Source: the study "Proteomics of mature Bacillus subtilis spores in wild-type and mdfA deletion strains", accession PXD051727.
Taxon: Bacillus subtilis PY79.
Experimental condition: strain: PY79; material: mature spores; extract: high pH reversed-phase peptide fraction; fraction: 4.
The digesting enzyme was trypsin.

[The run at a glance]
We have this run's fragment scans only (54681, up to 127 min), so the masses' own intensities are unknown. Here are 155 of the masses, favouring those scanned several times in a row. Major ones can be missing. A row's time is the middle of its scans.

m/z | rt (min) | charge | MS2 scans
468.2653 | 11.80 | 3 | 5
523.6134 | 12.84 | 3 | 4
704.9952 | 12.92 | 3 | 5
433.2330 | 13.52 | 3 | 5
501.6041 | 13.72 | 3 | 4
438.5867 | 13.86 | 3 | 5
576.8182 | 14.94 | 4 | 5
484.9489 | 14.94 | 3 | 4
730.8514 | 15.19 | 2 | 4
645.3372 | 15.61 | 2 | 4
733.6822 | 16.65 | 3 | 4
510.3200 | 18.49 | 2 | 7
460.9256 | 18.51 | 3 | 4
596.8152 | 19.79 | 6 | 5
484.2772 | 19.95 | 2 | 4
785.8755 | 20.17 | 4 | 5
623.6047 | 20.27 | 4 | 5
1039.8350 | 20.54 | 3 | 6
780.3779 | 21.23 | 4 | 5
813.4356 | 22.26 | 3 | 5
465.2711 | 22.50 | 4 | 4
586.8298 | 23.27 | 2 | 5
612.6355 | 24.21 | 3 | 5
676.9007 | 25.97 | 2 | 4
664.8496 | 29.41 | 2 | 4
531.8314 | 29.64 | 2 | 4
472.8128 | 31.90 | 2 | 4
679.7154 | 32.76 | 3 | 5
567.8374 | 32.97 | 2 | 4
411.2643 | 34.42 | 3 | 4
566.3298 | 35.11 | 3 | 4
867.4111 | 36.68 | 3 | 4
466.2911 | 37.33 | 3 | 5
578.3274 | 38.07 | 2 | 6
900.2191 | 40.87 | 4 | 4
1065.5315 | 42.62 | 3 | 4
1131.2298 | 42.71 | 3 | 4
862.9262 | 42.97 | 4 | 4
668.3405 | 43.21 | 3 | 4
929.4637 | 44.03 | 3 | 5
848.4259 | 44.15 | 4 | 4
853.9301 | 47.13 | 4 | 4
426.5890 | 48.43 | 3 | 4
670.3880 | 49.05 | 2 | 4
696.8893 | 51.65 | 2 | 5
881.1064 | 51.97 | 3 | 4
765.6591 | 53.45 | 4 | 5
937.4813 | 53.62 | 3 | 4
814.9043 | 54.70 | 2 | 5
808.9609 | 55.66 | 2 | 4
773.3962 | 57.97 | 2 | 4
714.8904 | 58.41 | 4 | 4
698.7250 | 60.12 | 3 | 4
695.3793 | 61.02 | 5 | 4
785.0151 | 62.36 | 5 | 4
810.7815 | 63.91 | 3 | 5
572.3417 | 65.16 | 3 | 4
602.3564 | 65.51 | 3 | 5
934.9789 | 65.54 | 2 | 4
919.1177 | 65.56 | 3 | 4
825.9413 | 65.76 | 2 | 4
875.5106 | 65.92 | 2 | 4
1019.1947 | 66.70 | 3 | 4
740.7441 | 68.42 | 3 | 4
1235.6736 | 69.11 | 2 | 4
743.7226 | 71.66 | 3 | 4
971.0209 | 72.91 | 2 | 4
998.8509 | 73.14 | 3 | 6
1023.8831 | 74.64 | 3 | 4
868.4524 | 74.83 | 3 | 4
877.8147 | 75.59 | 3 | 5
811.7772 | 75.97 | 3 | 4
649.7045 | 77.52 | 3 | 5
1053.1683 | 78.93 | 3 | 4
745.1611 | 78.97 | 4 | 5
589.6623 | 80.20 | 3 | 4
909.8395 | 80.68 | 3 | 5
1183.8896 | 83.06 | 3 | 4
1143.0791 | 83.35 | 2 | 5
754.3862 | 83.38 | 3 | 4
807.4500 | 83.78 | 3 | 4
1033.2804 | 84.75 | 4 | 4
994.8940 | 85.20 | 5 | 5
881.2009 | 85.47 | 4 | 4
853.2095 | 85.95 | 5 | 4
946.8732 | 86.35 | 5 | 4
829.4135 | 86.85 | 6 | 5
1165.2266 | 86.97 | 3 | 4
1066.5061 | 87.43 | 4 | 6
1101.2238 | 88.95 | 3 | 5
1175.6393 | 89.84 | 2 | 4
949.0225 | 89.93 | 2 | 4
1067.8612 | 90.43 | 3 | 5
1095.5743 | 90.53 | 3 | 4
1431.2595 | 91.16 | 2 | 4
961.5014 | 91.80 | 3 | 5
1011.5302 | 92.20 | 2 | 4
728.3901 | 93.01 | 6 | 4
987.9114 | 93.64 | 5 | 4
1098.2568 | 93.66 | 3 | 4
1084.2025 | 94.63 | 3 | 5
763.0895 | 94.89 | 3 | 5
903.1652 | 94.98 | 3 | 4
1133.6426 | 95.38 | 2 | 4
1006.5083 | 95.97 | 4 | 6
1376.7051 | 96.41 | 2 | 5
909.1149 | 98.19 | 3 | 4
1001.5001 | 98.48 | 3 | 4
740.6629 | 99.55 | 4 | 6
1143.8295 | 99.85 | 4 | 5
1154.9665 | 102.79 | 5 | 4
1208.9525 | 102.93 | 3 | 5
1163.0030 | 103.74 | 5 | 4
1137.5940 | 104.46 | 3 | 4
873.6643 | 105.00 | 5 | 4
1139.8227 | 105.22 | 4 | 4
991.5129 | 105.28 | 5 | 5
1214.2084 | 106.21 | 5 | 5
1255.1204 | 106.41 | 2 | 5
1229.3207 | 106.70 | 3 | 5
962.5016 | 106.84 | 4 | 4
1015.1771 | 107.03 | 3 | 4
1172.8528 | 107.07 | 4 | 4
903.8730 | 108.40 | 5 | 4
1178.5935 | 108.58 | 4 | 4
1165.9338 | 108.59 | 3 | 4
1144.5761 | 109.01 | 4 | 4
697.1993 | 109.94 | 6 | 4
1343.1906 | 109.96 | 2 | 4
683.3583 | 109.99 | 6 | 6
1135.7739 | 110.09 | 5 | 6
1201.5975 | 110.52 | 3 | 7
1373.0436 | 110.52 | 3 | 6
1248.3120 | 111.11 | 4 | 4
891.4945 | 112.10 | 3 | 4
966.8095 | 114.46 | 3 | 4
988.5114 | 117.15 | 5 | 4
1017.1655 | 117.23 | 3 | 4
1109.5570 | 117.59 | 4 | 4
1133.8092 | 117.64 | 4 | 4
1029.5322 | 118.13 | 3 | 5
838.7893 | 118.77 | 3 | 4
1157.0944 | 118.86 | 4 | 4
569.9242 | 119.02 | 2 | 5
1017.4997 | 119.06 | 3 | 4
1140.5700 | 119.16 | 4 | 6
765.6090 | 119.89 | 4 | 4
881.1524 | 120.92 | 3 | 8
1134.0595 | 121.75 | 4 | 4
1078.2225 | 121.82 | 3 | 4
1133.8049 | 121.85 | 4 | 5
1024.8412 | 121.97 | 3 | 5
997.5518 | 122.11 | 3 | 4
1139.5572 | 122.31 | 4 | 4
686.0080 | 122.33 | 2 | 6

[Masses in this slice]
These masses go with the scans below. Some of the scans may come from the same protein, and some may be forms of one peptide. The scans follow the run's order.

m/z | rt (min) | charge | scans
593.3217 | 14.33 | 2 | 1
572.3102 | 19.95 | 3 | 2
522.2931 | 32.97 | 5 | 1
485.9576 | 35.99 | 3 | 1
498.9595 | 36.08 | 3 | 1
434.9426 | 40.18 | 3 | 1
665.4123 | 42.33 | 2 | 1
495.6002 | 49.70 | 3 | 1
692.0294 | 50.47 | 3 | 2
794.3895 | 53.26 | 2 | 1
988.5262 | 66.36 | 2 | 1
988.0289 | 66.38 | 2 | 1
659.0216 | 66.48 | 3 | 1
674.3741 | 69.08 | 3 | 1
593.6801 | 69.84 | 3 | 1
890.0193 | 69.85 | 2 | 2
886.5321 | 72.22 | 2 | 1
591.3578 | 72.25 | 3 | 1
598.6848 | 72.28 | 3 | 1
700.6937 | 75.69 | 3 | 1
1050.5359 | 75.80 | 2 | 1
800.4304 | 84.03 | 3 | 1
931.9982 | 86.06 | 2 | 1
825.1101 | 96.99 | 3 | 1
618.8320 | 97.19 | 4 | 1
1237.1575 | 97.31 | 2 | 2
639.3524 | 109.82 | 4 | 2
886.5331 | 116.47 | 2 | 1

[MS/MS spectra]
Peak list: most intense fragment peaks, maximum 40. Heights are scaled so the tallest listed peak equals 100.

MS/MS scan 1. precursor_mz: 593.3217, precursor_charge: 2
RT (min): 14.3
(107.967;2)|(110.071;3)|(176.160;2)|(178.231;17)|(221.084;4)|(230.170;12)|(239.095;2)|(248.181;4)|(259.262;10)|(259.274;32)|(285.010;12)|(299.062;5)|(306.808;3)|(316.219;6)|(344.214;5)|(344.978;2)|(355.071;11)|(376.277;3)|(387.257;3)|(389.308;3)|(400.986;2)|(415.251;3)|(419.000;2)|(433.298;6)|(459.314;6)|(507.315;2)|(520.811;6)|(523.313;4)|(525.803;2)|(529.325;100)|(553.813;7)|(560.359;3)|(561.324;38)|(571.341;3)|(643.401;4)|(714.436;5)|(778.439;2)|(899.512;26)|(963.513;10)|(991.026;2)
What each peak is: none
Potential peptides: unassigned

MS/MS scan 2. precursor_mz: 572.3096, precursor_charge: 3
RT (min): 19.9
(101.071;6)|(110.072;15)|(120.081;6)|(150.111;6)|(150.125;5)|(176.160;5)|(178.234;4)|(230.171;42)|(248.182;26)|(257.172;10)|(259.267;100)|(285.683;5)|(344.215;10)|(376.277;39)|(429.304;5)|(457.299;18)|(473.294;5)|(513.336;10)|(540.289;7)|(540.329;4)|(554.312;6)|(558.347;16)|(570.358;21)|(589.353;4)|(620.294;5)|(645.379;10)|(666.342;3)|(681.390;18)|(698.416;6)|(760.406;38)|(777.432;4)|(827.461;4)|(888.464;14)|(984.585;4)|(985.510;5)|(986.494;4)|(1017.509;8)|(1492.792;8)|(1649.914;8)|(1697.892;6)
What each peak is:
376.28,y1 +K(tmt)
513.34,y2 +H
257.17,y2++
570.36,y3 +G
285.68,y3++
698.42,y4 +Q
827.46,y5 +E
344.22,b1 +(tmt)-N
457.30,b2 +I
558.35,b3 +T
645.38,b4 +S
760.41,b5 +D
888.46,b6 +Q
1017.51,b7 +E
681.39,y4-NH3
429.30,a2
101.07,immonium Q
110.07,immonium H
230.17,cleaved tag
Potential peptides: {"(tmt)-NITSDQEQGHK(tmt)": "99%"}

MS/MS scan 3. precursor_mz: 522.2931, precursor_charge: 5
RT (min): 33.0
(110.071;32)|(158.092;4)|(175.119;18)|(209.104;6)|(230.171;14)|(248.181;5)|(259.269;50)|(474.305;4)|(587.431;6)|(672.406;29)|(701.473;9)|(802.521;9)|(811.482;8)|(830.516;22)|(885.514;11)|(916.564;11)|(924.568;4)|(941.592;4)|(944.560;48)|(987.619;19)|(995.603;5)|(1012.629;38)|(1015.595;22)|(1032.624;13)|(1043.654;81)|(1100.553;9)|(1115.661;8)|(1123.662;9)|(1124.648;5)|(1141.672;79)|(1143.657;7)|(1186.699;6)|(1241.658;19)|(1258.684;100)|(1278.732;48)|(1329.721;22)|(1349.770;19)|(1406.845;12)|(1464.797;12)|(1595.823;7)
What each peak is:
175.12,y1 +R
474.31,y4 +SVL
672.41,y6 +PT
941.59,y8 +IR
1012.63,y9 +A
1141.67,y10 +E
1278.73,y11 +H
1349.77,y12 +A
1464.80,y13 +D
587.43,b1 +(tmt)-K(tmt)
701.47,b2 +N
830.52,b3 +E
944.56,b4 +N
1015.60,b5 +A
1143.66,b6 +Q
1258.68,b7 +D
1329.72,b8 +A
1595.82,b10 +HE
158.09,y1-NH3
811.48,y7-NH3
924.57,y8-NH3
995.60,y9-NH3
1123.66,y10-H2O
1124.65,y10-NH3
1241.66,b7-NH3
802.52,a3
916.56,a4
1115.66,a6
209.10,AH internal
110.07,immonium H
230.17,cleaved tag
Potential peptides: {"(tmt)-K(tmt)NENAQDAHEAIRPTSVLR": "99%"}

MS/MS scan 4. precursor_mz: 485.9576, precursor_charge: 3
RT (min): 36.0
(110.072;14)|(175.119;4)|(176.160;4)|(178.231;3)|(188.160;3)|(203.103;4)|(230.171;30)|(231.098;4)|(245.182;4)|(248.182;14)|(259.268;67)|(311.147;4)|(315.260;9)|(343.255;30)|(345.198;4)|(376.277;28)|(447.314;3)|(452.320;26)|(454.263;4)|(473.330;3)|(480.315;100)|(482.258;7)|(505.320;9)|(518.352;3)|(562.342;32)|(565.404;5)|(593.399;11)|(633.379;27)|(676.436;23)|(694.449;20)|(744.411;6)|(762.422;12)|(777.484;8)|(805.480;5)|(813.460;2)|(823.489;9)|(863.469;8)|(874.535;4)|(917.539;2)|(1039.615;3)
What each peak is:
376.28,y1 +K(tmt)
505.32,y2 +E
562.34,y3 +G
633.38,y4 +A
762.42,y5 +E
863.47,y6 +T
343.26,b1 +(tmt)-I
480.32,b2 +H
593.40,b3 +I
694.45,b4 +T
823.49,b5 +E
744.41,y5-H2O
676.44,b4-H2O
805.48,b5-H2O
315.26,a1
452.32,a2
565.40,a3
203.10,TE-CO internal
231.10,TE internal
110.07,immonium H
230.17,cleaved tag
Potential peptides: {"(tmt)-IHITEAGEK(tmt)": "99%"}

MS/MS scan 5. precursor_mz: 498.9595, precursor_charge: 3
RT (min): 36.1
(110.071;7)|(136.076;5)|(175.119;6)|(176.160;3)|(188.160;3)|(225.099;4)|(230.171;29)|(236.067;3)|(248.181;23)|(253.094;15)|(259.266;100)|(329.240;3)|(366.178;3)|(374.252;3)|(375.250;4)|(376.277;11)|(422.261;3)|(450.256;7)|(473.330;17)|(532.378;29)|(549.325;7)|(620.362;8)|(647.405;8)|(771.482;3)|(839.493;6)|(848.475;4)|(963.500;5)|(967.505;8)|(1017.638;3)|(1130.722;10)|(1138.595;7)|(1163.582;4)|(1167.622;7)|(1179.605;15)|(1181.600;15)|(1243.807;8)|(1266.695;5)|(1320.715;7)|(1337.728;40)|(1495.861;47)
What each peak is:
175.12,y1 +R
532.38,y2 +K(tmt)
647.41,y3 +N(deam)
450.26,b2 +(tmt)-GY
549.33,b3 +V
620.36,b4 +A
848.48,b6 +LD
963.50,b7 +N(deam)
422.26,a2
136.08,immonium Y
230.17,cleaved tag
Potential peptides: {"(tmt)-GYVALDN(deam)K(tmt)R": "99%"}

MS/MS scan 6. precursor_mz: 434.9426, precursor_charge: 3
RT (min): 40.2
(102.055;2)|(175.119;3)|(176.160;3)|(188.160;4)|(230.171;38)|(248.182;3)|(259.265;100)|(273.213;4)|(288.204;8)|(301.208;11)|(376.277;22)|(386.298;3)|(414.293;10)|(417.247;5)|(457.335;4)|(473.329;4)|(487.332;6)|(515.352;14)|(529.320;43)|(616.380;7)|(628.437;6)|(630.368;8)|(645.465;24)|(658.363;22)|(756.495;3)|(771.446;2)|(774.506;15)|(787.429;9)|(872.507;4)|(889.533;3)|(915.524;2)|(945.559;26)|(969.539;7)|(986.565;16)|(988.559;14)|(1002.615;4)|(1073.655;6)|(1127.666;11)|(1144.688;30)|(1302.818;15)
What each peak is:
376.28,y1 +K(tmt)
645.47,y3 +LR
774.51,y4 +E
889.53,y5 +D
1002.62,y6 +L
301.21,b1 +(tmt)-A
414.29,b2 +L
529.32,b3 +D
658.36,b4 +E
771.45,b5 +L
515.35,y2-NH3
628.44,y3-NH3
756.50,y4-H2O
872.51,y5-NH3
273.21,a1
386.30,a2
630.37,a4
1302.82,parent
102.06,immonium E
230.17,cleaved tag
Potential peptides: {"(tmt)-ALDELRK(tmt)": "99%"}

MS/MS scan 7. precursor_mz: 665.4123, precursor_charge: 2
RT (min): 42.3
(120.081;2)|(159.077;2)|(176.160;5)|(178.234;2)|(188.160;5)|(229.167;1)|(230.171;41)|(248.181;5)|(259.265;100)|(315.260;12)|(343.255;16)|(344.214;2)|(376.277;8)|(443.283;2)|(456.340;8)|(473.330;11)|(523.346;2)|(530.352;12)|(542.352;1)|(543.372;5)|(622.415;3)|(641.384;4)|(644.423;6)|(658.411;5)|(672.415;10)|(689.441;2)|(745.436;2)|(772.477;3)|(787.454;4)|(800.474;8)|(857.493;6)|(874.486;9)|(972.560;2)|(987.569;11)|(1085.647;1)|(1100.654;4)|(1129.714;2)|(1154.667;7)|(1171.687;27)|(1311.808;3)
What each peak is:
376.28,y1 +K(tmt)
473.33,y2 +P
530.35,y3 +G
658.41,y4 +Q
787.45,y5 +E
874.49,y6 +S
987.57,y7 +L
343.26,b1 +(tmt)-I
456.34,b2 +L
543.37,b3 +S
672.42,b4 +E
800.47,b5 +Q
857.49,b6 +G
641.38,y4-NH3
315.26,a1
644.42,a4
772.48,a5
230.17,cleaved tag
Potential peptides: {"(tmt)-ILSEQGPK(tmt)": "99%"}

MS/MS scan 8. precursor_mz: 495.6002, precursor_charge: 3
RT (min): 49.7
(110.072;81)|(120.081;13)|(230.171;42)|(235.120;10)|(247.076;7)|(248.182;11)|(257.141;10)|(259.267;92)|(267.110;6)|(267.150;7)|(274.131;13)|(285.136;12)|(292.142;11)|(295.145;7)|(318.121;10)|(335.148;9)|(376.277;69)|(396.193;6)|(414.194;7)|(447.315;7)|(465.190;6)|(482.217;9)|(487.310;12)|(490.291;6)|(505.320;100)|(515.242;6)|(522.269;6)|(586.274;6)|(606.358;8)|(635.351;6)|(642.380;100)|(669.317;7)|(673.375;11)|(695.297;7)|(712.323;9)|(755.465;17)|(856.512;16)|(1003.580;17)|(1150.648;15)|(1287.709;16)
What each peak is: none
Potential peptides: no peptide assigned

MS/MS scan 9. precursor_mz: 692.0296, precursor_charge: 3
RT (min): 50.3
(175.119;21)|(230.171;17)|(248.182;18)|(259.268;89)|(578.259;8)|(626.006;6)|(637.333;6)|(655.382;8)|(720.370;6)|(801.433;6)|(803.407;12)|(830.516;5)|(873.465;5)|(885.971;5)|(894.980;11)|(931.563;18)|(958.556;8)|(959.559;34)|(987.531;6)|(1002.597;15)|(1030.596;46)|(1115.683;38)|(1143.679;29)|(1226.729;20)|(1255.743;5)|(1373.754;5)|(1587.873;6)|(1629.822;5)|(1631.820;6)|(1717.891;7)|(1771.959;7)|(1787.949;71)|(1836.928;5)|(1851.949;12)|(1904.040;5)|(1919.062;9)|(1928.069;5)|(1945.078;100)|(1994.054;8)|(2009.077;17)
What each peak is:
175.12,y1 +R
637.33,y5
830.52,b4
959.56,b5 +E
1030.60,b6 +A
1143.68,b7 +I
720.37,y6-CH4SO
1373.75,b9-CH4SO
931.56,a5
1002.60,a6
1115.68,a7
230.17,cleaved tag
Potential peptides: {"(tmt)-EK(tmt)GGEAIM(ox)M(ox)LSFDR": "90%"}

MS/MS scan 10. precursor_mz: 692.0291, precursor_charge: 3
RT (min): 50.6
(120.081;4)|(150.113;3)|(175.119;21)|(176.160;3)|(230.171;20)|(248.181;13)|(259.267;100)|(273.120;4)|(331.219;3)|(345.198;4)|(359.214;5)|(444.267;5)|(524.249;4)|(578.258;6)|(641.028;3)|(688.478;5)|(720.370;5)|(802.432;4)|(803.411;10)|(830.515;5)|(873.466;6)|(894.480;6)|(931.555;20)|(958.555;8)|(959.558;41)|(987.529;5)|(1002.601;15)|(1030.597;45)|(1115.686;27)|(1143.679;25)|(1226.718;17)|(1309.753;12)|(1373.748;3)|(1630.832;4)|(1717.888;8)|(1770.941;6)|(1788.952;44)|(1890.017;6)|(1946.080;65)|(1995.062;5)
The same precursor as scan 9 and at about the same time. The peaks in common include scan 9's b4, b5, b6, b7 and y1.
What each peak is:
175.12,y1 +R
524.25,y4 +SFD
359.21,b1 +(tmt)-E
830.52,b4 +K(tmt)GG
959.56,b5 +E
1030.60,b6 +A
1143.68,b7 +I
273.12,y2-NH3
720.37,y6-CH4SO
1226.72,b8-CH4SO
1373.75,b9-CH4SO
331.22,a1
688.48,a2
1002.60,a6
1115.69,a7
120.08,immonium F
230.17,cleaved tag
Potential peptides: {"(tmt)-EK(tmt)GGEAIM(ox)M(ox)LSFDR": "99%"}

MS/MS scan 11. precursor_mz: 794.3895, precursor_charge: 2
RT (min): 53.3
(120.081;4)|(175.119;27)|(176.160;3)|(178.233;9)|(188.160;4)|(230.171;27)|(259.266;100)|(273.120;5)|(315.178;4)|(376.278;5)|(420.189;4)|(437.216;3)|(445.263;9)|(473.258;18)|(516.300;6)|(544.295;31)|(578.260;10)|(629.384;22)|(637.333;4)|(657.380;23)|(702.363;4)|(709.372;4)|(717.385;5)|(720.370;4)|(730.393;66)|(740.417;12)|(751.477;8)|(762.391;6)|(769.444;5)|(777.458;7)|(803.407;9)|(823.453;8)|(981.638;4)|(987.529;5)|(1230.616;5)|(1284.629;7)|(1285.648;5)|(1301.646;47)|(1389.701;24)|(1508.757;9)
Against scan 10, this peptide measures about 486.30 Da lighter. The peaks in common include that scan's y1. Shifted by that mass: scan 10's b5 to 473.26 (b3 here), b6 to 544.30 (b4 here), b7 to 657.38 (b5 here).
What each peak is:
175.12,y1 +R
437.22,y3 +FD
637.33,y5 +LS
473.26,b3 +(tmt)-GGE
544.30,b4 +A
657.38,b5 +I
273.12,y2-NH3
420.19,y3-NH3
720.37,y6-CH4SO
740.42,b6-CH4SO
445.26,a3
516.30,a4
629.38,a5
762.39,parent-CH4SO++
120.08,immonium F
230.17,cleaved tag
Potential peptides: {"(tmt)-GGEAIM(ox)M(ox)LSFDR": "99%"}

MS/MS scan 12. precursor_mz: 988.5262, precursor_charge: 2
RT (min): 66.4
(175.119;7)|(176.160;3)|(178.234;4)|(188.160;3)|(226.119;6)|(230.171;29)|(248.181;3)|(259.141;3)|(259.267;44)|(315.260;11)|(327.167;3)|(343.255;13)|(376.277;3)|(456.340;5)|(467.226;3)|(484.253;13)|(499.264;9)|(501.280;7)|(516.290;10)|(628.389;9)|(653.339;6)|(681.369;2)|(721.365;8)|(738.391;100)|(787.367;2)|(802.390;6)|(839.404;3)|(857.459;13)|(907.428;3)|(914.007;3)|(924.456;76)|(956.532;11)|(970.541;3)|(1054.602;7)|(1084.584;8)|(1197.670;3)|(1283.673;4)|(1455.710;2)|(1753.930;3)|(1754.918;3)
What each peak is:
175.12,y1 +R
343.26,b1 +(tmt)-I
456.34,b2 +L
628.39,b4 +GD
857.46,b6 +ND
970.54,b7 +I
1084.58,b8 +N
1197.67,b9 +I
1054.60,y10-CH4SO
1283.67,y12-CH4SO
315.26,a1
230.17,cleaved tag
Potential peptides: {"(tmt)-ILGDNDINIATM(ox)QVGR at M+1": "95%"}

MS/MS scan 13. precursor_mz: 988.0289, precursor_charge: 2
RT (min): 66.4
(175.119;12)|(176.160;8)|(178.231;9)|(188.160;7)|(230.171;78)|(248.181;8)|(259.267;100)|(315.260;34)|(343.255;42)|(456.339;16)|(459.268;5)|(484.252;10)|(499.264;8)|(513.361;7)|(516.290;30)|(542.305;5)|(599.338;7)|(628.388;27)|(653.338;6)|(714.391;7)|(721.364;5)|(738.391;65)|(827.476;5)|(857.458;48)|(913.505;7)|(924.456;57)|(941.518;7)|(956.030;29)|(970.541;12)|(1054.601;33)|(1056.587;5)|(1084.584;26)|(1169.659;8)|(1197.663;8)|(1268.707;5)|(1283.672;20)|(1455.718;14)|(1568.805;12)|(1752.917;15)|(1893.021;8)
What each peak is:
175.12,y1 +R
459.27,y4 +QVG
343.26,b1 +(tmt)-I
456.34,b2 +L
513.36,b3 +G
628.39,b4 +D
857.46,b6 +ND
970.54,b7 +I
1084.58,b8 +N
1197.66,b9 +I
1268.71,b10 +A
542.31,y5-CH4SO
714.39,y7-CH4SO
827.48,y8-CH4SO
941.52,y9-CH4SO
1054.60,y10-CH4SO
1283.67,y12-CH4SO
1455.72,y14-CH4SO
1568.81,y15-CH4SO
315.26,a1
1056.59,a8
956.03,parent-CH4SO++
230.17,cleaved tag
Potential peptides: {"(tmt)-ILGDNDINIATM(ox)QVGR": "99%"}

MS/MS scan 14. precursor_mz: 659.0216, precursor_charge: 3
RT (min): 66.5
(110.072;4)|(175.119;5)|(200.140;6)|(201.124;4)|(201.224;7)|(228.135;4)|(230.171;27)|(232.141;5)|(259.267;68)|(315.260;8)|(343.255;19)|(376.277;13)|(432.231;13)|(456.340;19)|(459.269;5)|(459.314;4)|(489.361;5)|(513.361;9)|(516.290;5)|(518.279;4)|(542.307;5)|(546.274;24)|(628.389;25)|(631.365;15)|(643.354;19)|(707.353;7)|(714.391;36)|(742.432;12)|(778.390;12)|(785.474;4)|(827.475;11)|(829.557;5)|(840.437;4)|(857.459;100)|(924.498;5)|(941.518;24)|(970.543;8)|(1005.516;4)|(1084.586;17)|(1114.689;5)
The same neutral mass as scan 13, at another charge and at about the same time. Shared peaks include that scan's b2, b3, b4, b6, b7, b8, y1 and y4.
What each peak is:
175.12,y1 +R
232.14,y2 +G
459.27,y4 +QV
707.35,y6 +TM(ox)
778.39,y7 +A
1005.52,y9 +NI
343.26,b1 +(tmt)-I
456.34,b2 +L
513.36,b3 +G
628.39,b4 +D
742.43,b5 +N
857.46,b6 +D
970.54,b7 +I
1084.59,b8 +N
542.31,y5-CH4SO
643.35,y6-CH4SO
714.39,y7-CH4SO
827.48,y8-CH4SO
941.52,y9-CH4SO
840.44,b6-NH3
315.26,a1
200.14,IN-CO internal
228.14,IN internal
230.17,cleaved tag
Potential peptides: {"(tmt)-ILGDNDINIATM(ox)QVGR": "99%"}

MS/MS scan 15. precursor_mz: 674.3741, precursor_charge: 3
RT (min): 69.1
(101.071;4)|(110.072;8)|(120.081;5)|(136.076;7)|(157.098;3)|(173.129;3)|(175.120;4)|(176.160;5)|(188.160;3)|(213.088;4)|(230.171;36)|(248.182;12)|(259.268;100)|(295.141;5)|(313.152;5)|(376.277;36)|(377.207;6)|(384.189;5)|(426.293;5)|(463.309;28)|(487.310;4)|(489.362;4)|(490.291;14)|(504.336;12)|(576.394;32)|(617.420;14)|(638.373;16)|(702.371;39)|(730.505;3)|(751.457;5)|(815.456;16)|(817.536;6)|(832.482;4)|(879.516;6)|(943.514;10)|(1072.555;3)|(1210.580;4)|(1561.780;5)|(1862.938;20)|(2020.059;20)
What each peak is:
376.28,y1 +K(tmt)
463.31,y2 +S
576.39,y3 +L
377.21,b1 +(tmt)-M(ox)
490.29,b2 +L
702.37,b4 +PD
815.46,b5 +L
943.51,b6 +Q
1072.56,b7 +E
426.29,b2-CH4SO
638.37,b4-CH4SO
751.46,b5-CH4SO
879.52,b6-CH4SO
101.07,immonium Q
230.17,cleaved tag
Potential peptides: {"(tmt)-M(ox)LPDLQEGDTVLSK(tmt) at M+1": "99%"}

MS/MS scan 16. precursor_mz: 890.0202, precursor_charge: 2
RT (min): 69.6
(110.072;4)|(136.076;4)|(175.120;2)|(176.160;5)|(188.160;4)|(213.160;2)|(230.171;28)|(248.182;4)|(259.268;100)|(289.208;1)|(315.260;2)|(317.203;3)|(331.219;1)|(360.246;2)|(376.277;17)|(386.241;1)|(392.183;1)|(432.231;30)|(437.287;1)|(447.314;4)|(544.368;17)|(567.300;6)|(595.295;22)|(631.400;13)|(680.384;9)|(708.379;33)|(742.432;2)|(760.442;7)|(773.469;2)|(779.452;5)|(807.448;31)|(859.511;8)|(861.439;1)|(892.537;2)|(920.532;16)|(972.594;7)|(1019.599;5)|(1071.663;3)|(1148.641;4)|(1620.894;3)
What each peak is:
376.28,y1 +K(tmt)
447.31,y2 +A
544.37,y3 +P
631.40,y4 +S
760.44,y5 +E
859.51,y6 +V
972.59,y7 +I
1071.66,y8 +V
317.20,b1 +(tmt)-S
432.23,b2 +D
595.30,b3 +Y
708.38,b4 +L
807.45,b5 +V
920.53,b6 +I
1019.60,b7 +V
1148.64,b8 +E
742.43,y5-H2O
289.21,a1
567.30,a3
680.38,a4
779.45,a5
892.54,a6
213.16,LV internal
392.18,DYL internal
136.08,immonium Y
230.17,cleaved tag
Potential peptides: {"(tmt)-SDYLVIVESPAK(tmt)": "99%"}

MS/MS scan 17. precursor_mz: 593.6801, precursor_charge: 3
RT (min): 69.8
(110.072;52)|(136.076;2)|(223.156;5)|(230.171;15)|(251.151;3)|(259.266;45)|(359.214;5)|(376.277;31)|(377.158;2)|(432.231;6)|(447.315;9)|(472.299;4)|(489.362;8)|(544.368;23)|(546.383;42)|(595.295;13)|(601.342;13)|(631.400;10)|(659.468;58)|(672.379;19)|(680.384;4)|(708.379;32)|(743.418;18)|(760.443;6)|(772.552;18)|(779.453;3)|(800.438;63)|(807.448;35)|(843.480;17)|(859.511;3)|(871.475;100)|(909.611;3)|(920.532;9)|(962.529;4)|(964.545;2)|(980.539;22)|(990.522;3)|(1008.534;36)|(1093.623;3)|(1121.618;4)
Same neutral mass as scan 16, at another charge and at about the same time. The peaks in common include that scan's b5, b6, y1, y2, y3, y4, y5 and y6.
What each peak is:
376.28,y1 +K(tmt)
447.32,y2 +A
544.37,y3 +P
631.40,y4 +S
760.44,y5 +E
859.51,y6 +V
432.23,b2 +(tmt)-SD
595.30,b3 +Y
708.38,b4 +L
807.45,b5 +V
920.53,b6 +I
743.42,y5-NH3
680.38,a4
779.45,a5
136.08,immonium Y
230.17,cleaved tag
Potential peptides: {"(tmt)-SDYLVIVESPAK(tmt)": "99%"}
Further peaks fit a co-eluting peptide: (tmt)-ELEAAGAHILGIK(tmt) [z=3] - b2 472.30, y2 489.36, y3 546.38, b3 601.34, y4 659.47, b4 672.38, y5 772.55, b6 800.44, b7 871.48, y6 909.61, b8 1008.53, b9 1121.62

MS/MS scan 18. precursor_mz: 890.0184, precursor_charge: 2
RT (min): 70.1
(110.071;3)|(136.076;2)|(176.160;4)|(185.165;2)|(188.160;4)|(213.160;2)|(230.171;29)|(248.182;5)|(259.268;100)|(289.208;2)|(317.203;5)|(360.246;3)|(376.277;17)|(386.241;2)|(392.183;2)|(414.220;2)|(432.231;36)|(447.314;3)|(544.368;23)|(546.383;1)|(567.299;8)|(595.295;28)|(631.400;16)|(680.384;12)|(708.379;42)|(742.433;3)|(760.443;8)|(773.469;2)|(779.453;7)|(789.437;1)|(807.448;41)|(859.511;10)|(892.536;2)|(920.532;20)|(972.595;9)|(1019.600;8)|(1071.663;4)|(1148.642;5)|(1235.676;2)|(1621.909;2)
The same precursor as scan 16. The peaks in common include that scan's y1, y2, y3, y4, y5, y6, y7 and y8.
What each peak is:
376.28,y1 +K(tmt)
447.31,y2 +A
544.37,y3 +P
631.40,y4 +S
760.44,y5 +E
859.51,y6 +V
972.60,y7 +I
1071.66,y8 +V
317.20,b1 +(tmt)-S
432.23,b2 +D
595.30,b3 +Y
708.38,b4 +L
807.45,b5 +V
920.53,b6 +I
1019.60,b7 +V
1148.64,b8 +E
1235.68,b9 +S
742.43,y5-H2O
414.22,b2-H2O
789.44,b5-H2O
289.21,a1
567.30,a3
680.38,a4
779.45,a5
892.54,a6
185.17,LV-CO internal
213.16,LV internal
392.18,DYL internal
136.08,immonium Y
230.17,cleaved tag
Potential peptides: {"(tmt)-SDYLVIVESPAK(tmt)": "99%"}

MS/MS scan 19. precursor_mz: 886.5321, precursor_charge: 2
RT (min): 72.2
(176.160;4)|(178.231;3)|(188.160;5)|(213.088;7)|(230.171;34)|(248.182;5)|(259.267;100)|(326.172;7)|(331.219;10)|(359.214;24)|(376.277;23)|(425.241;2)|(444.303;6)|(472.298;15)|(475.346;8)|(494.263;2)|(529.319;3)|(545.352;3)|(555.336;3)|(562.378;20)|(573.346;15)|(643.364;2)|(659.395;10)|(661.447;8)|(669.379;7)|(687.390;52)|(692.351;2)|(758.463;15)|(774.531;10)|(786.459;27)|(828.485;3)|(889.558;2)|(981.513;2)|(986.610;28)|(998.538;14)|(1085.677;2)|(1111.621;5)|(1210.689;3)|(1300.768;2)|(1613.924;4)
What each peak is:
376.28,y1 +K(tmt)
475.35,y2 +V
562.38,y3 +S
661.45,y4 +V
774.53,y5 +I
889.56,y6 +D
986.61,y7 +P
1085.68,y8 +V
1300.77,y10 +TN
359.21,b1 +(tmt)-E
472.30,b2 +L
573.35,b3 +T
687.39,b4 +N
786.46,b5 +V
998.54,b7 +PD
1111.62,b8 +I
1210.69,b9 +V
555.34,b3-H2O
669.38,b4-H2O
981.51,b7-NH3
331.22,a1
444.30,a2
545.35,a3
659.40,a4
758.46,a5
213.09,PD internal
326.17,PDI internal
425.24,VPDI internal
230.17,cleaved tag
Potential peptides: {"(tmt)-ELTNVPDIVSVK(tmt)": "99%"}

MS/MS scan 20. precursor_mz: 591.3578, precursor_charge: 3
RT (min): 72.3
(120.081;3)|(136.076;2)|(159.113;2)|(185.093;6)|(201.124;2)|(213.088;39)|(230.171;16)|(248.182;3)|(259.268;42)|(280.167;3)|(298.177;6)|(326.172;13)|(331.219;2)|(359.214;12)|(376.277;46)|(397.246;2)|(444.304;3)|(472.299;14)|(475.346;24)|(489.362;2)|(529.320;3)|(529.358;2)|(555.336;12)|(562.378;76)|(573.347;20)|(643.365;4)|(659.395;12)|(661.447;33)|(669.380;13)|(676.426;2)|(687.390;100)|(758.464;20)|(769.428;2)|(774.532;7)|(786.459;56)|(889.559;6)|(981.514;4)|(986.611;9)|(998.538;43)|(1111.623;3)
The same neutral mass as scan 19, at another charge and at about the same time. Recurring here: scan 19's b8, y1, y2, y3, y4, y5, y6 and y7.
What each peak is:
376.28,y1 +K(tmt)
475.35,y2 +V
562.38,y3 +S
661.45,y4 +V
774.53,y5 +I
889.56,y6 +D
986.61,y7 +P
359.21,b1 +(tmt)-E
472.30,b2 +L
573.35,b3 +T
687.39,b4 +N
786.46,b5 +V
998.54,b7 +PD
1111.62,b8 +I
555.34,b3-H2O
669.38,b4-H2O
769.43,b5-NH3
981.51,b7-NH3
331.22,a1
444.30,a2
659.40,a4
758.46,a5
185.09,PD-CO internal
213.09,PD internal
326.17,PDI internal
230.17,cleaved tag
Potential peptides: {"(tmt)-ELTNVPDIVSVK(tmt)": "99%"}

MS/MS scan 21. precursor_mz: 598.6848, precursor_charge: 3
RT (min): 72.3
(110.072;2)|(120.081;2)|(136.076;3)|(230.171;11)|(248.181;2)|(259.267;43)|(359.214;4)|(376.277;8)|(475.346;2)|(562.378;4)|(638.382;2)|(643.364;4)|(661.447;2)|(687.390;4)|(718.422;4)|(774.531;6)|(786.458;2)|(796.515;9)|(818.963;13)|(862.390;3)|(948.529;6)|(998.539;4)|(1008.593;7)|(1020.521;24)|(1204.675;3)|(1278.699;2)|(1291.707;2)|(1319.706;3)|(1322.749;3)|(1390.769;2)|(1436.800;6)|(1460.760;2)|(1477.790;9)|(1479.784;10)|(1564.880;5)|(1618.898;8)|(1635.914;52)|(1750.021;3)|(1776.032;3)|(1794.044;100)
Compared with scan 20, this peptide measures about 21.98 Da heavier. Shared peaks include that scan's b1, b4, b5, y1, y2, y3, y4 and y5. Shifted by that mass: that scan's b7 to 1020.52, y7 to 1008.59.
What each peak is:
376.28,y1 +K(tmt)
475.35,y2 +V
562.38,y3 +S
661.45,y4 +V
774.53,y5 +I
1008.59,y7 +PD(na)
1322.75,y10 +TNV
718.42,y11++ +L
359.21,b1 +(tmt)-E
687.39,b4 +LTN
786.46,b5 +V
1020.52,b7 +PD(na)
1319.71,b10 +IVS
1204.68,y9-NH3
1291.71,a10
1794.04,parent
230.17,cleaved tag
Potential peptides: {"(tmt)-ELTNVPDIVSVK(tmt) with a sodium ion in place of a proton (+21.982 Da) (unlocalised)": "90%"}

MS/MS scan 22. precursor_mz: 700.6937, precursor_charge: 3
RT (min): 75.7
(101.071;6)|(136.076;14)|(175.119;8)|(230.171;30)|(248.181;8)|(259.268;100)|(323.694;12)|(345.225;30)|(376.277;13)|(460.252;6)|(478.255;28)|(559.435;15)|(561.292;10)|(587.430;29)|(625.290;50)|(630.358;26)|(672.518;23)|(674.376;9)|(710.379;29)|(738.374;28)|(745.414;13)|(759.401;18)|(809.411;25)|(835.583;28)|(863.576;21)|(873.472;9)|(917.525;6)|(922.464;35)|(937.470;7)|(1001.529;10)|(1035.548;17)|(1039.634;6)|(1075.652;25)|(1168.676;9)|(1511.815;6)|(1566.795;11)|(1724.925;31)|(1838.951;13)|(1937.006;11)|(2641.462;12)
What each peak is:
175.12,y1 +R
345.23,y3 +LG
460.25,y4 +D
630.36,y6 +GI
759.40,y7 +E
922.46,y8 +Y
1035.55,y9 +L
478.26,b2 +(tmt)-TM(ox)
625.29,b3 +M(ox)
738.37,b4 +I
809.41,b5 +A
937.47,b6 +Q
561.29,b3-CH4SO
674.38,b4-CH4SO
745.41,b5-CH4SO
873.47,b6-CH4SO
1001.53,b7-CH4SO
710.38,a4
101.07,immonium Q
136.08,immonium Y
230.17,cleaved tag
Potential peptides: {"(tmt)-TM(ox)M(ox)IAQQLYEGIDLGR": "99%"}

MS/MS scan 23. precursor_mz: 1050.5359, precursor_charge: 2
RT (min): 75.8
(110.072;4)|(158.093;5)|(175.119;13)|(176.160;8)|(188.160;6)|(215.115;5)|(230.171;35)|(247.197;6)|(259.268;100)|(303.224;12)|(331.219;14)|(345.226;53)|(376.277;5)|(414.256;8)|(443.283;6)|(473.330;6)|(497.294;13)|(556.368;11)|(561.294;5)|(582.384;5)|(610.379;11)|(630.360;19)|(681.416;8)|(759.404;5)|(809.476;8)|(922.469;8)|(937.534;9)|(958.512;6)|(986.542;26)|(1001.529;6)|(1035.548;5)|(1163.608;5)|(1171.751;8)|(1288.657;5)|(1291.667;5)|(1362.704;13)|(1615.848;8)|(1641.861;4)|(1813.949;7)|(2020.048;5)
Same neutral mass as scan 22, in a different charge state and at about the same time. Shared peaks include that scan's y1, y3, y6, y7, y8 and y9.
What each peak is:
175.12,y1 +R
345.23,y3 +LG
630.36,y6 +GID
759.40,y7 +E
922.47,y8 +Y
1035.55,y9 +L
1163.61,y10 +Q
1291.67,y11 +Q
1362.70,y12 +A
331.22,b1 +(tmt)-T
158.09,y1-NH3
215.12,y2-NH3
414.26,b2-CH4SO
561.29,b3-CH4SO
1001.53,b7-CH4SO
303.22,a1
230.17,cleaved tag
Potential peptides: {"(tmt)-TM(ox)M(ox)IAQQLYEGIDLGR": "99%"}

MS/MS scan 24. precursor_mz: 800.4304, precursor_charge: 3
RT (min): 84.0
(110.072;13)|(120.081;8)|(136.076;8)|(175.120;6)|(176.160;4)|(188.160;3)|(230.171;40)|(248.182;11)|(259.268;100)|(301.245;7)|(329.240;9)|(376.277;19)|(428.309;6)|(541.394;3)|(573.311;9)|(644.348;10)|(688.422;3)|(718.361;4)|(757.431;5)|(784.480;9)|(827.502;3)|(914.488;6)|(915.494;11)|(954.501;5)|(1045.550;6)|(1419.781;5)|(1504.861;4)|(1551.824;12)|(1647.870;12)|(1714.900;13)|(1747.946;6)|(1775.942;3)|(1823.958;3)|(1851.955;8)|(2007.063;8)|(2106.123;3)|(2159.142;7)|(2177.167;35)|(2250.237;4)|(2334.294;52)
What each peak is:
376.28,y1 +K(tmt)
329.24,b1 +(tmt)-V
428.31,b2 +V
541.39,b3 +L
784.48,b5 +QD
1419.78,b11
1647.87,b13 +ID
1775.94,b14 +Q
688.42,y4-CH4SO
1551.82,y12-CH4SO
2007.06,y16-CH4SO
301.25,a1
1747.95,a14
230.17,cleaved tag
Potential peptides: {"(tmt)-VVLQDLSGIENIDQM(ox)TK(tmt) and a sodium ion in place of a proton (+21.982 Da), position not fixed by the fragments": "90%"}

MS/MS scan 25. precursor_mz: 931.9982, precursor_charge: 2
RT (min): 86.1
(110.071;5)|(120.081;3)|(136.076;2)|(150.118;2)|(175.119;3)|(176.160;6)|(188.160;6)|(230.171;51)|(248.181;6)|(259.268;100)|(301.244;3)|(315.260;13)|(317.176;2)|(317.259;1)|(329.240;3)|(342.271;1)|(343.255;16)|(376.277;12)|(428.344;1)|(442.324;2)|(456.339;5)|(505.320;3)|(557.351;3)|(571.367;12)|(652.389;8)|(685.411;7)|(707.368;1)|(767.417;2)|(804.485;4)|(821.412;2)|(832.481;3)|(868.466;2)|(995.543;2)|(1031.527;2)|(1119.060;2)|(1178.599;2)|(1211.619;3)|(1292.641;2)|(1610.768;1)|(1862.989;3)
What each peak is:
376.28,y1 +K(tmt)
505.32,y2 +E
652.39,y3 +F
767.42,y4 +D
868.47,y5 +T
1031.53,y6 +Y
1178.60,y7 +F
1292.64,y8 +N
343.26,b1 +(tmt)-I
456.34,b2 +I
571.37,b3 +D
685.41,b4 +N
832.48,b5 +F
995.54,b6 +Y
1211.62,b8 +TD
315.26,a1
428.34,a2
804.49,a5
1862.99,parent
120.08,immonium F
136.08,immonium Y
230.17,cleaved tag
Potential peptides: {"(tmt)-IIDNFYTDFEK(tmt)": "99%"}

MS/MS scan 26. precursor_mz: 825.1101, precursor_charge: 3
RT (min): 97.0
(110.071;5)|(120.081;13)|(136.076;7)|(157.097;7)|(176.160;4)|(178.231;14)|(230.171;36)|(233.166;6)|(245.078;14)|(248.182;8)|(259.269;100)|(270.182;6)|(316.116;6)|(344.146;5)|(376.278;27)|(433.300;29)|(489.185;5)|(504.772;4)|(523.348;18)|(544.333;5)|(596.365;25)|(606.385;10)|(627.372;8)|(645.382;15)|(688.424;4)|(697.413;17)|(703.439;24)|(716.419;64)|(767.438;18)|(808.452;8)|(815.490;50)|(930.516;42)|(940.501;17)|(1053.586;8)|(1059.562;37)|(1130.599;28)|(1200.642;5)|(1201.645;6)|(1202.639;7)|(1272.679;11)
What each peak is:
376.28,y1 +K(tmt)
433.30,y2 +G
596.37,y3 +Y
697.41,y4 +T
940.50,y6 +DQ
1053.59,y7 +I
544.33,b3 +(tmt)-ISN
645.38,b4 +T
716.42,b5 +A
815.49,b6 +V
930.52,b7 +D
1059.56,b8 +E
1130.60,b9 +A
1201.65,b10 +A
1272.68,b11 +A
808.45,y5-NH3
627.37,b4-H2O
688.42,a5
245.08,DE internal
316.12,DEA internal
344.15,VDE internal
120.08,immonium F
136.08,immonium Y
230.17,cleaved tag
1202.64,b10 isotope
Potential peptides: {"(tmt)-ISNTAVDEAAAFIDQTYGK(tmt) at M+1": "99%"}

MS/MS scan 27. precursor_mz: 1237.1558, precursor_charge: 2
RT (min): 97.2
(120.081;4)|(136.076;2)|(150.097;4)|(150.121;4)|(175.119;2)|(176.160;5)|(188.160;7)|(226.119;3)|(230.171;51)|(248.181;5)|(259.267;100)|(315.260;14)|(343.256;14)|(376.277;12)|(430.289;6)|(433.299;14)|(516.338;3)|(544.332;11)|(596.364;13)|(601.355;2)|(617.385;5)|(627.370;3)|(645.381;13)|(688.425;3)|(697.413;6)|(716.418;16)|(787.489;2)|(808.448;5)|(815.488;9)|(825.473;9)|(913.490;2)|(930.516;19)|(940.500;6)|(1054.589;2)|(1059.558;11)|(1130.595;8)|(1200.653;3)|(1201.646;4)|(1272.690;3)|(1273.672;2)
What each peak is:
376.28,y1 +K(tmt)
433.30,y2 +G
596.36,y3 +Y
697.41,y4 +T
825.47,y5 +Q
940.50,y6 +D
1200.65,y8 +FI
343.26,b1 +(tmt)-I
430.29,b2 +S
544.33,b3 +N
645.38,b4 +T
716.42,b5 +A
815.49,b6 +V
930.52,b7 +D
1059.56,b8 +E
1130.60,b9 +A
808.45,y5-NH3
627.37,b4-H2O
913.49,b7-NH3
315.26,a1
516.34,a3
617.39,a4
688.43,a5
787.49,a6
120.08,immonium F
136.08,immonium Y
230.17,cleaved tag
1201.65,y8 isotope
Potential peptides: {"(tmt)-ISNTAVDEAAAFIDQTYGK(tmt) at M+1": "99%"}

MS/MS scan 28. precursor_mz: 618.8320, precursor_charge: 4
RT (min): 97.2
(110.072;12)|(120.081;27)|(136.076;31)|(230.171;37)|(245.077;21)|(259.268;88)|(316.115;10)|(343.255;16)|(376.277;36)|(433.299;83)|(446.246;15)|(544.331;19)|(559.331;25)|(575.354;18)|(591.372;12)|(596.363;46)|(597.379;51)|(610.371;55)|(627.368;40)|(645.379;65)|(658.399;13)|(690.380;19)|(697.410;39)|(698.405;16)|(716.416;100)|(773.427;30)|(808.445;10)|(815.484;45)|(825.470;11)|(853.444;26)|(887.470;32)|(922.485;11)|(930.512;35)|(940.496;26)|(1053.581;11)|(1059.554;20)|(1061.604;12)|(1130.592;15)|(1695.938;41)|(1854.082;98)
What each peak is:
376.28,y1 +K(tmt)
433.30,y2 +G
596.36,y3 +Y
697.41,y4 +T
825.47,y5 +Q
940.50,y6 +D
1053.58,y7 +I
343.26,b1 +(tmt)-I
544.33,b3 +SN
645.38,b4 +T
716.42,b5 +A
815.48,b6 +V
930.51,b7 +D
1059.55,b8 +E
1130.59,b9 +A
808.45,y5-NH3
922.49,y6-H2O
627.37,b4-H2O
698.41,b5-H2O
245.08,DE internal
316.12,DEA internal
120.08,immonium F
136.08,immonium Y
230.17,cleaved tag
Potential peptides: {"(tmt)-ISNTAVDEAAAFIDQTYGK(tmt)": "99%"}

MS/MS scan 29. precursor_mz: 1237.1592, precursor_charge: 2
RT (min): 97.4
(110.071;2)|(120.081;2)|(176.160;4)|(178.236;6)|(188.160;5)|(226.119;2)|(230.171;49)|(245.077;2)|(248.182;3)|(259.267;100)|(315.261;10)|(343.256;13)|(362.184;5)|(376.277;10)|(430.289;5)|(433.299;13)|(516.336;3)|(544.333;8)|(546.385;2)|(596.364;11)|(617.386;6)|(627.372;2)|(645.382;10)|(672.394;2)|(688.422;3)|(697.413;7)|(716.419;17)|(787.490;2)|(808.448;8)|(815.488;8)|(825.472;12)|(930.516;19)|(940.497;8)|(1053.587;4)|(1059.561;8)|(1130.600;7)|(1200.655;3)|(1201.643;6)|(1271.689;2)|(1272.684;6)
What each peak is:
376.28,y1 +K(tmt)
433.30,y2 +G
596.36,y3 +Y
697.41,y4 +T
825.47,y5 +Q
940.50,y6 +D
1053.59,y7 +I
1200.66,y8 +F
1271.69,y9 +A
343.26,b1 +(tmt)-I
430.29,b2 +S
544.33,b3 +N
645.38,b4 +T
716.42,b5 +A
815.49,b6 +V
930.52,b7 +D
1059.56,b8 +E
1130.60,b9 +A
1201.64,b10 +A
808.45,y5-NH3
627.37,b4-H2O
315.26,a1
516.34,a3
617.39,a4
688.42,a5
787.49,a6
245.08,DE internal
120.08,immonium F
230.17,cleaved tag
1272.68,y9 isotope
Potential peptides: {"(tmt)-ISNTAVDEAAAFIDQTYGK(tmt) at M+1": "99%"}

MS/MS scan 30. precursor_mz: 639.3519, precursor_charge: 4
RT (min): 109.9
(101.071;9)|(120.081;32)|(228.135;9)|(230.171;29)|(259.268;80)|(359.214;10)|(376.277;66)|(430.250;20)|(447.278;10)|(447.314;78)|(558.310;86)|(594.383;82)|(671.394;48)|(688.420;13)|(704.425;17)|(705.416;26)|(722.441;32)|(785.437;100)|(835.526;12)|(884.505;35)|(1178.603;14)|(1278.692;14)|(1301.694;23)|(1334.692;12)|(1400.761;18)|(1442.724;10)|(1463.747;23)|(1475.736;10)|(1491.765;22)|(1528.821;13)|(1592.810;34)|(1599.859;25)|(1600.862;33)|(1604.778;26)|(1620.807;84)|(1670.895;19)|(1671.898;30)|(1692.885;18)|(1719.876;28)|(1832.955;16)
What each peak is:
376.28,y1 +K(tmt)
447.31,y2 +A
594.38,y3 +F
722.44,y4 +Q
835.53,y5 +L
1301.69,y9
1400.76,y10 +V
1528.82,y11 +Q
1599.86,y12 +A
1670.90,y13 +A
359.21,b1 +(tmt)-E
430.25,b2 +A
558.31,b3 +Q
671.39,b4 +L
785.44,b5 +N
884.51,b6 +V
1491.77,b12
1620.81,b13 +E
1719.88,b14 +V
1832.96,b15 +L
705.42,y4-NH3
1592.81,a13
228.14,LN internal
101.07,immonium Q
120.08,immonium F
230.17,cleaved tag
1600.86,y12 isotope
1671.90,y13 isotope
Potential peptides: {"(tmt)-EAQLNVAAQVSEEVLQFAK(tmt) with a sodium ion in place of a proton (+21.982 Da); the site is not settled": "90%"}

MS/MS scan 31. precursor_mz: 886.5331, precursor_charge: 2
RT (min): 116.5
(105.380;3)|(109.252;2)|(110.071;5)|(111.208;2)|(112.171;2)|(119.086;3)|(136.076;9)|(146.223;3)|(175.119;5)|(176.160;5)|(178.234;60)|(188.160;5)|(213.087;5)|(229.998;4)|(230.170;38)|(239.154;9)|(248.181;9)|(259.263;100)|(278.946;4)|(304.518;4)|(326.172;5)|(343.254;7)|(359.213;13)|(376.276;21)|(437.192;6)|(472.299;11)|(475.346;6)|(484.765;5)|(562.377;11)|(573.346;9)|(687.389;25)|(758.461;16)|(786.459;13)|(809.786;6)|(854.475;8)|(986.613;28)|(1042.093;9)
Same neutral mass as scan 20, in a different charge state, but 44 min later. Shared peaks include scan 20's b2, b3, b4, b5, y1, y2, y3 and y7.
What each peak is:
376.28,y1 +K(tmt)
475.35,y2 +V
562.38,y3 +S
986.61,y7
359.21,b1 +(tmt)-E
472.30,b2 +L
573.35,b3 +T
687.39,b4 +N
786.46,b5 +V
758.46,a5
326.17,PDI internal
230.17,cleaved tag
Potential peptides: {"(tmt)-ELTNVPDIVSVK(tmt)": "99%"}

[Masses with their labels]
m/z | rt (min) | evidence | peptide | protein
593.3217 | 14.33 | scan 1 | no label | -
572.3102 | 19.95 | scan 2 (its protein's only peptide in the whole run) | (tmt)-NITSDQEQGHK(tmt) | uppP (rests on one peptide)
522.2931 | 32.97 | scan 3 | (tmt)-K(tmt)NENAQDAHEAIRPTSVLR | topA
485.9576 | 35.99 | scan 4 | (tmt)-IHITEAGEK(tmt) | ypoP
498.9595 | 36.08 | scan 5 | (tmt)-GYVALDN(deam)K(tmt)R | topA
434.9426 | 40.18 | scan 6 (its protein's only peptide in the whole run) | (tmt)-ALDELRK(tmt) | yxeM (rests on one peptide)
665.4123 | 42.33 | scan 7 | (tmt)-ILSEQGPK(tmt) | ypoP
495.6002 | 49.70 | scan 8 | no label | -
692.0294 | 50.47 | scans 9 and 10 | (tmt)-EK(tmt)GGEAIM(ox)M(ox)LSFDR | serA
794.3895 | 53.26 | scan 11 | (tmt)-GGEAIM(ox)M(ox)LSFDR | serA
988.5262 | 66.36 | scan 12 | (tmt)-ILGDNDINIATM(ox)QVGR at M+1 | serA
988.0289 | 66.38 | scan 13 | (tmt)-ILGDNDINIATM(ox)QVGR | serA
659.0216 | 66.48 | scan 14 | (tmt)-ILGDNDINIATM(ox)QVGR | serA
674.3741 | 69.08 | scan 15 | (tmt)-M(ox)LPDLQEGDTVLSK(tmt) at M+1 | topA
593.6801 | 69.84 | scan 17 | (tmt)-SDYLVIVESPAK(tmt) | topA
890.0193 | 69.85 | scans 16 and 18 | (tmt)-SDYLVIVESPAK(tmt) | topA
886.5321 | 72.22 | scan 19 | (tmt)-ELTNVPDIVSVK(tmt) | serA
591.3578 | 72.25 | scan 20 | (tmt)-ELTNVPDIVSVK(tmt) | serA
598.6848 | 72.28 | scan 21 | (tmt)-ELTNVPDIVSVK(tmt) plus a sodium ion in place of a proton (+21.982 Da), site not determined | serA
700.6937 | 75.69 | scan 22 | (tmt)-TM(ox)M(ox)IAQQLYEGIDLGR | topA
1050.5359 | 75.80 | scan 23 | (tmt)-TM(ox)M(ox)IAQQLYEGIDLGR | topA
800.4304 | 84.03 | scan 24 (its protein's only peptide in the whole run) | (tmt)-VVLQDLSGIENIDQM(ox)TK(tmt) plus a sodium ion in place of a proton (+21.982 Da), site not determined | hisZ (rests on one peptide)
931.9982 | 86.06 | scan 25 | (tmt)-IIDNFYTDFEK(tmt) | topA
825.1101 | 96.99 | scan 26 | (tmt)-ISNTAVDEAAAFIDQTYGK(tmt) at M+1 | topA
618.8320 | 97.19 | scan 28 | (tmt)-ISNTAVDEAAAFIDQTYGK(tmt) | topA
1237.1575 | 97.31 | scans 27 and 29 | (tmt)-ISNTAVDEAAAFIDQTYGK(tmt) at M+1 | topA
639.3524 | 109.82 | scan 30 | (tmt)-EAQLNVAAQVSEEVLQFAK(tmt) plus a sodium ion in place of a proton (+21.982 Da), site not determined | serA
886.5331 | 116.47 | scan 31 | (tmt)-ELTNVPDIVSVK(tmt) | serA

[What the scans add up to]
- Scans 3, 5, 15, 16, 17, 18, 22, 23, 25, 26, 27, 28 and 29: 7 peptides of DNA topoisomerase 1 (topA, P39814). These scans cover residues 2-13, 274-289, 306-324, 336-354, 432-445, 491-499 and 546-556 of its 691 residues.
- Scans 4 and 7: 2 peptides of Uncharacterized HTH-type transcriptional regulator YpoP (ypoP, P54182). These scans cover residues 44-51 and 94-102 of its 141 residues.
- Scans 9, 10, 11, 12, 13, 14, 19, 20, 21, 30 and 31: 5 peptides of D-3-phosphoglycerate dehydrogenase (serA, P35136). These scans cover residues 283-301, 470-485, 487-500 and 509-520 of its 525 residues.